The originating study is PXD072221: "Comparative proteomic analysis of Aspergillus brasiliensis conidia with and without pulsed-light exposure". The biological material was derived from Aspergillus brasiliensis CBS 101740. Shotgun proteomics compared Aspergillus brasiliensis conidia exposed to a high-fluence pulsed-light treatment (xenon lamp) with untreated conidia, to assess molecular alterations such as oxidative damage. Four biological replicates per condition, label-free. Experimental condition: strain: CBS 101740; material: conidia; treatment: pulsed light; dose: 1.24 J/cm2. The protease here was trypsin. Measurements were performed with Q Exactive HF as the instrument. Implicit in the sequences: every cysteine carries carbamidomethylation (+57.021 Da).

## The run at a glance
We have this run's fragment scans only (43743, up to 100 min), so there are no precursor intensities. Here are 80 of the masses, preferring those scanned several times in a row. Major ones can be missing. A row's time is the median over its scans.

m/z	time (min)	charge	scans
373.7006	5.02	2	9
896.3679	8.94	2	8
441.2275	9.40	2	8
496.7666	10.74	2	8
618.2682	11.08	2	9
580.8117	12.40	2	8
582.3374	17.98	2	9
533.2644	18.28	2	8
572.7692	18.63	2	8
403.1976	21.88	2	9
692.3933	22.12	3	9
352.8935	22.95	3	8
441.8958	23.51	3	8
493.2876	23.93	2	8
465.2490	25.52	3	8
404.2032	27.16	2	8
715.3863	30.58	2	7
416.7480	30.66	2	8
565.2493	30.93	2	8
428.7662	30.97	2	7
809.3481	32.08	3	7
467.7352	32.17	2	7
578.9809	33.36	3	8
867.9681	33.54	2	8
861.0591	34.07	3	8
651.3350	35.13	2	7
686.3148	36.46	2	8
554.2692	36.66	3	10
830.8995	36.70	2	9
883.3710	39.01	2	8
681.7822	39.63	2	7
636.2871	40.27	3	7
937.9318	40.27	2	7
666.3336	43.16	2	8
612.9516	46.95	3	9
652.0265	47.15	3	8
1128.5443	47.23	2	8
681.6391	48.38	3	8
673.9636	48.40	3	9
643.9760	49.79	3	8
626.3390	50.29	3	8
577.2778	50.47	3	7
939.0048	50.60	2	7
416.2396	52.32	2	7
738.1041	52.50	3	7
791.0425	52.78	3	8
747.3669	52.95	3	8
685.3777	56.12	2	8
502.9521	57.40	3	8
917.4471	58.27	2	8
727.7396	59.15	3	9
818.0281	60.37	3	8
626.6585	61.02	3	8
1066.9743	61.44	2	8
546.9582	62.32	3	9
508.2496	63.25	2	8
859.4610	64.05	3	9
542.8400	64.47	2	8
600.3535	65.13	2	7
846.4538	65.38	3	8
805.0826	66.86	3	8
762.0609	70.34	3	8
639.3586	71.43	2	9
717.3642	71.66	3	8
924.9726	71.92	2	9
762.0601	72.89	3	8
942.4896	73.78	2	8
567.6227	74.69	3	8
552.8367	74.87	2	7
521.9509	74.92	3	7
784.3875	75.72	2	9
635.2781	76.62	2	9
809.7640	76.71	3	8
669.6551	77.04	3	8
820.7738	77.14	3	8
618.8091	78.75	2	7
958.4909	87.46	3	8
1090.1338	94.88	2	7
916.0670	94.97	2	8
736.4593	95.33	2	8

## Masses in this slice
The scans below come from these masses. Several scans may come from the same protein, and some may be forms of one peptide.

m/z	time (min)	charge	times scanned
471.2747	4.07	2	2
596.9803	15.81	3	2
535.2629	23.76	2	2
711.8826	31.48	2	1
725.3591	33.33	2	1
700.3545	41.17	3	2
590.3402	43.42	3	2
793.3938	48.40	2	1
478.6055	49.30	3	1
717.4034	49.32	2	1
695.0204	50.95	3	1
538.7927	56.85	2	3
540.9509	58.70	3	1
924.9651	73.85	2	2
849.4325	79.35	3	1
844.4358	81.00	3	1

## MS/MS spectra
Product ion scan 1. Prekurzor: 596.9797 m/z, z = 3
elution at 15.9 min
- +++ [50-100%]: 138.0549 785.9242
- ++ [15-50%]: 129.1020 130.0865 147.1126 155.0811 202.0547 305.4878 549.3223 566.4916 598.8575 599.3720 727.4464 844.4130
Candidate: AM[+15.9949]GTTDVRVDPQLNKK (confidence 90%)
Source protein: 60S ribosomal protein L31 (ASPBRDRAFT_40945, A0A1L9UNZ5)
Peak assignments:
m/z 147.1126: y1
m/z 727.4464: y6
m/z 549.3223: y9 2+
m/z 598.8575: y10 2+
m/z 785.9242: y14 2+
m/z 129.1020: y1-H2O
m/z 130.0865: y1-NH3
m/z 155.0811: b2-CH4SO

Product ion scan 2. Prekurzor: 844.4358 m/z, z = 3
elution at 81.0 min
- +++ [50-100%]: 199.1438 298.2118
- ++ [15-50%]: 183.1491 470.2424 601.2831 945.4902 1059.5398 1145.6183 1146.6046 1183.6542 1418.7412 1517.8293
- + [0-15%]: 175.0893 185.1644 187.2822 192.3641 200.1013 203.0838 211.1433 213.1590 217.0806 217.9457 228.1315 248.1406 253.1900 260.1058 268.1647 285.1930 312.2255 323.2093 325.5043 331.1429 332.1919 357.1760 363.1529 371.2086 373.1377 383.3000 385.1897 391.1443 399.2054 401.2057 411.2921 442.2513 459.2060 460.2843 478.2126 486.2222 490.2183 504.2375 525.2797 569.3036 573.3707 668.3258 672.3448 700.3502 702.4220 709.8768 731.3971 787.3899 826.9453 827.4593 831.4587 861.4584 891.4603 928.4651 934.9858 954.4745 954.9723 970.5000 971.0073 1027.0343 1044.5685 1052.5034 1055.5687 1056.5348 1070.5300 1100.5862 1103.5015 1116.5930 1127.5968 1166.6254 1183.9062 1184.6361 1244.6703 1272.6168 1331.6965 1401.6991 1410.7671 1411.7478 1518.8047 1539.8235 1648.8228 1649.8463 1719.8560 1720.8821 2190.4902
Candidate: MAQFLASELENLGAEVEQRPLGK selected as M+1 (confidence 90%)
Source protein: Peptidase M20 dimerisation domain-containing protein (ASPBRDRAFT_37634, A0A1L9V3I0)
Peak assignments:
m/z 827.4593: y7
m/z 1055.5687: y9
m/z 1183.6542: y11
m/z 1410.7671: y13
m/z 1539.8235: y14
m/z 826.9453: y15 2+
m/z 891.4603: y16 2+
m/z 934.9858: y17 2+
m/z 970.5000: y18 2+
m/z 1027.0343: y19 2+
m/z 1100.5862: y20 2+
m/z 203.0838: b2
m/z 331.1429: b3
m/z 478.2126: b4
m/z 1166.6254: y11-NH3
m/z 1103.5015: b10-NH3
m/z 175.0893: a2
m/z 971.0073: y18 2+ isotope

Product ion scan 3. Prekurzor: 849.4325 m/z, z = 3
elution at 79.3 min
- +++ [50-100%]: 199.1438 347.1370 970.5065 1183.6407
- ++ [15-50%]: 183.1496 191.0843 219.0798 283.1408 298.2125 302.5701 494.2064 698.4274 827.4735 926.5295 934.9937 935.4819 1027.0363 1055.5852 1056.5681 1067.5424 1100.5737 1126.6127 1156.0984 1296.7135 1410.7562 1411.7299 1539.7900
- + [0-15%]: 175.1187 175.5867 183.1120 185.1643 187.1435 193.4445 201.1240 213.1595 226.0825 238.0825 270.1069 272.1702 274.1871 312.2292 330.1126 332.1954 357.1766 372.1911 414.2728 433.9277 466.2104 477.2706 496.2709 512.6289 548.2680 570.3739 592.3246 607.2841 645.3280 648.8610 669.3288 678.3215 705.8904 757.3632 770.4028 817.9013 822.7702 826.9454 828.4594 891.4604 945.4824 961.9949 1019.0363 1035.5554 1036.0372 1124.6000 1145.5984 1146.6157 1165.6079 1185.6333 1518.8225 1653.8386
Candidate: M[+15.9949]AQFLASELENLGAEVEQRPLGK (confidence 99%)
Source protein: Peptidase M20 dimerisation domain-containing protein (ASPBRDRAFT_37634, A0A1L9V3I0)
Peak assignments:
m/z 414.2728: y4
m/z 570.3739: y5
m/z 698.4274: y6
m/z 827.4735: y7
m/z 926.5295: y8
m/z 1055.5852: y9
m/z 1126.6127: y10
m/z 1183.6407: y11
m/z 592.3246: y11 2+
m/z 1296.7135: y12
m/z 648.8610: y12 2+
m/z 1410.7562: y13
m/z 705.8904: y13 2+
m/z 1539.7900: y14
m/z 770.4028: y14 2+
m/z 826.9454: y15 2+
m/z 891.4604: y16 2+
m/z 934.9937: y17 2+
m/z 970.5065: y18 2+
m/z 1027.0363: y19 2+
m/z 1100.5737: y20 2+
m/z 219.0798: b2
m/z 347.1370: b3
m/z 494.2064: b4
m/z 607.2841: b5
m/z 678.3215: b6
m/z 1165.6079: y11-H2O
m/z 961.9949: y18-NH3 2+
m/z 1156.0984: y21-NH3 2+
m/z 283.1408: b3-CH4SO
m/z 330.1126: b3-NH3
m/z 191.0843: a2
m/z 466.2104: a4
m/z 332.1954: FLA internal
m/z 357.1766: LEN internal

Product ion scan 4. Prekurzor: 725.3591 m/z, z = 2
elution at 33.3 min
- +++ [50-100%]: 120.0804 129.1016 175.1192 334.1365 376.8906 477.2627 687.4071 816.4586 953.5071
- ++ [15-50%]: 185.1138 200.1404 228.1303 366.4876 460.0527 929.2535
Candidate: GEFYHEATVLQR (confidence 90%)
Source protein: NADH dehydrogenase [ubiquinone] flavoprotein 1, mitochondrial (ASPBRDRAFT_43883, A0A1L9UHB0)
Peak assignments:
m/z 175.1192: y1
m/z 687.4071: y6
m/z 816.4586: y7
m/z 953.5071: y8
m/z 477.2627: y8 2+
m/z 334.1365: b3
m/z 120.0804: imm. F

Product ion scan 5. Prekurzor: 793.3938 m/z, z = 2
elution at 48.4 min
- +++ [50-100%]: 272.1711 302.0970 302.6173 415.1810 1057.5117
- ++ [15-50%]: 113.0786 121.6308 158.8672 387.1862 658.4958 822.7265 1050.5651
Candidate: ADDLIPEENDVVQK selected as M+1 (confidence 60%)
Source protein: Cytochrome b-c1 complex subunit 7 (ASPBRDRAFT_128002, A0A1L9UI72), if the peptide is right
Peak assignments:
m/z 1057.5117: y9
m/z 302.0970: b3
m/z 415.1810: b4
m/z 387.1862: a4

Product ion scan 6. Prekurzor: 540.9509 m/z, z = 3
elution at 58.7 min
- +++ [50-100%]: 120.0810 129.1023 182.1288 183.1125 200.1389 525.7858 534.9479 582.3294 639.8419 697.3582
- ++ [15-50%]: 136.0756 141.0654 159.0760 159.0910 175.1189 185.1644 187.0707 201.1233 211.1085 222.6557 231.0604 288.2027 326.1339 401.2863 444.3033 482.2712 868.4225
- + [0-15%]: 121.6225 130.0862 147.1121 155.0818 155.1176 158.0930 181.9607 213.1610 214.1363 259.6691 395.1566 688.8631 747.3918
Candidate: QVDDLSGSFIDRLR (confidence 99%)
Source protein: Peptidase M20 dimerisation domain-containing protein (ASPBRDRAFT_37634, A0A1L9V3I0)
Peak assignments:
m/z 175.1189: y1
m/z 288.2027: y2
m/z 444.3033: y3
m/z 222.6557: y3 2+
m/z 482.2712: y8 2+
m/z 525.7858: y9 2+
m/z 582.3294: y10 2+
m/z 639.8419: y11 2+
m/z 697.3582: y12 2+
m/z 158.0930: y1-NH3
m/z 211.1085: b2-NH3
m/z 326.1339: b3-NH3
m/z 200.1389: a2
m/z 534.9479: parent-H2O 3+
m/z 183.1125: LS-H2O internal
m/z 201.1233: LS internal
m/z 231.0604: DD internal
m/z 120.0810: imm. F

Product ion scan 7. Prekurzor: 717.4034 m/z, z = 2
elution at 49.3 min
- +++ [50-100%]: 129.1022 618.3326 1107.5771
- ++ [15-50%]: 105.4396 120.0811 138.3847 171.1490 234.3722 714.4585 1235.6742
Candidate: VVKDDYEIALLR (confidence 90%)
Source protein: Probable Xaa-Pro aminopeptidase PEPP (ASPBRDRAFT_135871, A0A1L9U7G4)
Peak assignments:
m/z 714.4585: y6
m/z 1107.5771: y9
m/z 1235.6742: y10
m/z 618.3326: y10 2+
m/z 171.1490: a2

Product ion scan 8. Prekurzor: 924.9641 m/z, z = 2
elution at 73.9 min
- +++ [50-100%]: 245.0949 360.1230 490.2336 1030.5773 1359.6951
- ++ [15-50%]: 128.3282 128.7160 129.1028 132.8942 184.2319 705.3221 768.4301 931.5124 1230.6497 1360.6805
Candidate: LLGAYLHYVAEEPM[+15.9949]NI (confidence 90%)
Source protein: Peptidase M20 dimerisation domain-containing protein (ASPBRDRAFT_37634, A0A1L9V3I0)
Peak assignments:
m/z 490.2336: y4
m/z 768.4301: b7
m/z 931.5124: b8
m/z 1030.5773: b9
m/z 1230.6497: b11
m/z 1359.6951: b12
m/z 245.0949: PM[+15.9949] internal

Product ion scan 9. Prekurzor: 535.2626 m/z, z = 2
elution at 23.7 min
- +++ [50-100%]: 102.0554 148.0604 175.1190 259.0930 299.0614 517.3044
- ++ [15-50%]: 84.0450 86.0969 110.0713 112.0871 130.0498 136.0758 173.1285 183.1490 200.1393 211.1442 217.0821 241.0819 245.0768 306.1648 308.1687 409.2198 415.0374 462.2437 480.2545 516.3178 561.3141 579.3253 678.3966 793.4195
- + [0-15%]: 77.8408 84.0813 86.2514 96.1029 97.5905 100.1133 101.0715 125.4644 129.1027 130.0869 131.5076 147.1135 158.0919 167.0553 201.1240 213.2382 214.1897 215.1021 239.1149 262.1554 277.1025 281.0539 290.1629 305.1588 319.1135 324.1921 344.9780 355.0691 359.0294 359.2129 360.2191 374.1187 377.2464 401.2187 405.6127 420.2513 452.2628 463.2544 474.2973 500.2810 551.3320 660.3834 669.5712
Candidate: GLHTAVVDEE (confidence 99%)
Source protein: 60S ribosomal protein L31 (ASPBRDRAFT_40945, A0A1L9UNZ5)
Peak assignments:
m/z 148.0604: y1
m/z 277.1025: y2
m/z 308.1687: b3
m/z 409.2198: b4
m/z 480.2545: b5
m/z 579.3253: b6
m/z 290.1629: b6 2+
m/z 678.3966: b7
m/z 793.4195: b8
m/z 130.0498: y1-H2O
m/z 259.0930: y2-H2O
m/z 374.1187: y3-H2O
m/z 462.2437: b5-H2O
m/z 561.3141: b6-H2O
m/z 660.3834: b7-H2O
m/z 452.2628: a5
m/z 551.3320: a6
m/z 84.0450: imm. E-H2O
m/z 86.0969: imm. L/I
m/z 102.0554: imm. E
m/z 110.0713: imm. H

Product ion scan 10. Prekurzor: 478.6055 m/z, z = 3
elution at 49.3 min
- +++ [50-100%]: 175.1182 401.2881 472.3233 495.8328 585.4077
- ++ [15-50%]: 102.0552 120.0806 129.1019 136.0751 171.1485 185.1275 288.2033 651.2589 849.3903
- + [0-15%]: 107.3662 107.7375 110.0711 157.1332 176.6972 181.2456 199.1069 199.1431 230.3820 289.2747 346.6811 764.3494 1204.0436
Candidate: VVKDDYEIALLR (confidence 99%)
Source protein: Probable Xaa-Pro aminopeptidase PEPP (ASPBRDRAFT_135871, A0A1L9U7G4)
Peak assignments:
m/z 175.1182: y1
m/z 288.2033: y2
m/z 401.2881: y3
m/z 472.3233: y4
m/z 585.4077: y5
m/z 199.1431: b2
m/z 849.3903: b7
m/z 171.1485: a2
m/z 157.1332: IA-CO internal
m/z 185.1275: IA internal
m/z 102.0552: imm. E
m/z 136.0751: imm. Y

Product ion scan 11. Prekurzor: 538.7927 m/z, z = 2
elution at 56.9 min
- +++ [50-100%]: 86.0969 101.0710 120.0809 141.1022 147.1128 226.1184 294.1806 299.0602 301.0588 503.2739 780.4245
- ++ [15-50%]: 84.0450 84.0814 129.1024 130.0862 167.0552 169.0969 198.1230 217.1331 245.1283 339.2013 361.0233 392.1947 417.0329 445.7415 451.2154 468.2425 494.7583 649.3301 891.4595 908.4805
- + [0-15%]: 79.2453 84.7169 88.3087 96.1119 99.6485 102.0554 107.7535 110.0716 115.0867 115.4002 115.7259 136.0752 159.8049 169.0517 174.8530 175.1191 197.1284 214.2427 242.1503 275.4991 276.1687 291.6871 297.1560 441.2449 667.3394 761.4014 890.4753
Candidate: APQLEPFFK (confidence 99%)
Source protein: Peptidase M20 dimerisation domain-containing protein (ASPBRDRAFT_37634, A0A1L9V3I0)
Peak assignments:
m/z 147.1128: y1
m/z 294.1806: y2
m/z 441.2449: y3
m/z 667.3394: y5
m/z 780.4245: y6
m/z 908.4805: y7
m/z 503.2739: y8 2+
m/z 169.0969: b2
m/z 297.1560: b3
m/z 129.1024: y1-H2O
m/z 130.0862: y1-NH3
m/z 276.1687: y2-H2O
m/z 649.3301: y5-H2O
m/z 890.4753: y7-H2O
m/z 891.4595: y7-NH3
m/z 445.7415: y7-H2O 2+
m/z 494.7583: y8-NH3 2+
m/z 141.1022: a2
m/z 198.1230: PQ-CO internal
m/z 217.1331: PF-CO internal
m/z 226.1184: PQ internal
m/z 242.1503: QL internal
m/z 245.1283: PF internal
m/z 339.2013: PQL internal
m/z 392.1947: PFF internal
m/z 468.2425: PQLE internal
m/z 84.0450: imm. E-H2O
m/z 84.0814: imm. K-NH3
m/z 86.0969: imm. L/I
m/z 101.0710: imm. Q
m/z 102.0554: imm. E
m/z 120.0809: imm. F

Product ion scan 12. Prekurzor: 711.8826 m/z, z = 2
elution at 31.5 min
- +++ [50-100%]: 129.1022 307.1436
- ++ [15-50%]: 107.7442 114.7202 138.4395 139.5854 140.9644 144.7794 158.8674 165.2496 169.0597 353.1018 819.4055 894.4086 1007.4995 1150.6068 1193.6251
Candidate: KTSVLIDAGAEYR (confidence 60%)
Source protein: Probable Xaa-Pro aminopeptidase PEPP (ASPBRDRAFT_135871, A0A1L9U7G4), if the peptide is right
Peak assignments:
m/z 1007.4995: y9
m/z 1193.6251: y11

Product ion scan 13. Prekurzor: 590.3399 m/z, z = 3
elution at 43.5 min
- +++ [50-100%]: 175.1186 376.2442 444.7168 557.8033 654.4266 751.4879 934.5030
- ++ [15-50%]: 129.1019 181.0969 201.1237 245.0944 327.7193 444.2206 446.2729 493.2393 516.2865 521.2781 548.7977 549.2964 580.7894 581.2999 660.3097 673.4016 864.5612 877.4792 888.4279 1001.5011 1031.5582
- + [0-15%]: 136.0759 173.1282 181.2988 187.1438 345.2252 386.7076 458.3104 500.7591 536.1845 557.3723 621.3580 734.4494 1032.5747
Candidate: QPGKEHLDLPPVVLAR (confidence 90%)
Source protein: Peptidase M20 dimerisation domain-containing protein (ASPBRDRAFT_37634, A0A1L9V3I0)
Peak assignments:
m/z 175.1186: y1
m/z 458.3104: y4
m/z 557.3723: y5
m/z 654.4266: y6
m/z 327.7193: y6 2+
m/z 751.4879: y7
m/z 376.2442: y7 2+
m/z 864.5612: y8
m/z 734.4494: y7-NH3
m/z 660.3097: b6-NH3
m/z 386.7076: b7-H2O 2+
m/z 888.4279: b8-NH3
m/z 444.2206: b8-H2O 2+
m/z 444.7168: b8-NH3 2+
m/z 1001.5011: b9-NH3
m/z 500.7591: b9-H2O 2+
m/z 549.2964: b10-H2O 2+

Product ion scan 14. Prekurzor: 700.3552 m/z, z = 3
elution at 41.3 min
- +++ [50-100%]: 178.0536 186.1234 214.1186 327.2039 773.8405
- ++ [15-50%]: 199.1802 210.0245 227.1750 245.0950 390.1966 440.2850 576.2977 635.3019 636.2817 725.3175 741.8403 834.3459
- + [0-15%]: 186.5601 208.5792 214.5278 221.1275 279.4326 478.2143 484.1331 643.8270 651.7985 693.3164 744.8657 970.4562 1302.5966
Candidate: NVLLLPM[+15.9949]GSSTDAAHSVNEK (confidence 90%)
Source protein: Peptidase M20 dimerisation domain-containing protein (ASPBRDRAFT_37634, A0A1L9V3I0)
Peak assignments:
m/z 390.1966: y3
m/z 576.2977: y5
m/z 970.4562: y9
m/z 1302.5966: y13
m/z 651.7985: y13 2+
m/z 725.3175: y14 2+
m/z 773.8405: y15 2+
m/z 214.1186: b2
m/z 327.2039: b3
m/z 440.2850: b4
m/z 693.3164: y14-CH4SO 2+
m/z 741.8403: y15-CH4SO 2+
m/z 186.1234: a2
m/z 199.1802: LL-CO internal
m/z 227.1750: LL internal
m/z 245.0950: PM[+15.9949] internal

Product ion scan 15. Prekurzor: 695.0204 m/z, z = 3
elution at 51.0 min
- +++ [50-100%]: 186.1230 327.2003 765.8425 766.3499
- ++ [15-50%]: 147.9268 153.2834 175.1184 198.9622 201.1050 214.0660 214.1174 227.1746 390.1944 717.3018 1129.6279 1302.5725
Relative to scan 14, this peptide measures about 16.00 Da lighter. Shared peaks include that scan's b2, b3, y3 and y13. Moved by the same mass, divided by the ion's charge: that scan's y15 2+ to 765.8425.
Candidate: NVLLLPMGSSTDAAHSVNEK (confidence 90%)
Source protein: Peptidase M20 dimerisation domain-containing protein (ASPBRDRAFT_37634, A0A1L9V3I0)
Peak assignments:
m/z 390.1944: y3
m/z 1302.5725: y13
m/z 765.8425: y15 2+
m/z 214.1174: b2
m/z 327.2003: b3
m/z 186.1230: a2
m/z 227.1746: LL internal
m/z 766.3499: y15 2+ isotope

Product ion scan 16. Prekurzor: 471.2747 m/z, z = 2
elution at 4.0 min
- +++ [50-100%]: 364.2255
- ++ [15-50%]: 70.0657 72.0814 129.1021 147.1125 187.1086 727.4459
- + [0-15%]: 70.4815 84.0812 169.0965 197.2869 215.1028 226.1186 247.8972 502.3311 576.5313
Candidate: VDPQLNKK (confidence 90%)
Source protein: 60S ribosomal protein L31 (ASPBRDRAFT_40945, A0A1L9UNZ5)
Peak assignments:
m/z 147.1125: y1
m/z 502.3311: y4
m/z 727.4459: y6
m/z 364.2255: y6 2+
m/z 215.1028: b2
m/z 129.1021: y1-H2O
m/z 187.1086: a2
m/z 226.1186: PQ internal
m/z 70.0657: imm. P
m/z 72.0814: imm. V
m/z 84.0812: imm. K-NH3

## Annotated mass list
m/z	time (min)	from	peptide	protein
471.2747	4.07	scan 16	VDPQLNKK	60S ribosomal protein L31 (A0A1L9UNZ5)
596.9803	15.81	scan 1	AM[+15.9949]GTTDVRVDPQLNKK	60S ribosomal protein L31 (A0A1L9UNZ5)
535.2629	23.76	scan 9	GLHTAVVDEE	60S ribosomal protein L31 (A0A1L9UNZ5)
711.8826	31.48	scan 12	KTSVLIDAGAEYR (uncertain)	Probable Xaa-Pro aminopeptidase PEPP (A0A1L9U7G4), if the peptide is right
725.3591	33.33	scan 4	GEFYHEATVLQR	NADH dehydrogenase [ubiquinone] flavoprotein 1, mitochondrial (A0A1L9UHB0)
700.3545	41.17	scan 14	NVLLLPM[+15.9949]GSSTDAAHSVNEK	Peptidase M20 dimerisation domain-containing protein (A0A1L9V3I0)
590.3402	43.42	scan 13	QPGKEHLDLPPVVLAR	Peptidase M20 dimerisation domain-containing protein (A0A1L9V3I0)
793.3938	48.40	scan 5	ADDLIPEENDVVQK selected as M+1 (uncertain)	Cytochrome b-c1 complex subunit 7 (A0A1L9UI72), if the peptide is right
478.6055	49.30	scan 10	VVKDDYEIALLR	Probable Xaa-Pro aminopeptidase PEPP (A0A1L9U7G4)
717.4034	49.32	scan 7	VVKDDYEIALLR	Probable Xaa-Pro aminopeptidase PEPP (A0A1L9U7G4)
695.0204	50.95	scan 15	NVLLLPMGSSTDAAHSVNEK	Peptidase M20 dimerisation domain-containing protein (A0A1L9V3I0)
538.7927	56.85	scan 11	APQLEPFFK	Peptidase M20 dimerisation domain-containing protein (A0A1L9V3I0)
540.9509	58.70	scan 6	QVDDLSGSFIDRLR	Peptidase M20 dimerisation domain-containing protein (A0A1L9V3I0)
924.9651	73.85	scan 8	LLGAYLHYVAEEPM[+15.9949]NI	Peptidase M20 dimerisation domain-containing protein (A0A1L9V3I0)
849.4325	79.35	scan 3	M[+15.9949]AQFLASELENLGAEVEQRPLGK	Peptidase M20 dimerisation domain-containing protein (A0A1L9V3I0)
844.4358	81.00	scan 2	MAQFLASELENLGAEVEQRPLGK selected as M+1	Peptidase M20 dimerisation domain-containing protein (A0A1L9V3I0)

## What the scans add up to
- Scans 1, 9 and 16: 3 peptides of 60S ribosomal protein L31 (ASPBRDRAFT_40945, A0A1L9UNZ5). These scans cover residues 24-39 and 84-93 of its 93 residues.
- Scans 2, 3, 6, 8, 11, 13, 14 and 15: 6 peptides of Peptidase M20 dimerisation domain-containing protein (ASPBRDRAFT_37634, A0A1L9V3I0). These scans cover residues 2-24, 45-83, 431-450 and 462-477 of its 477 residues.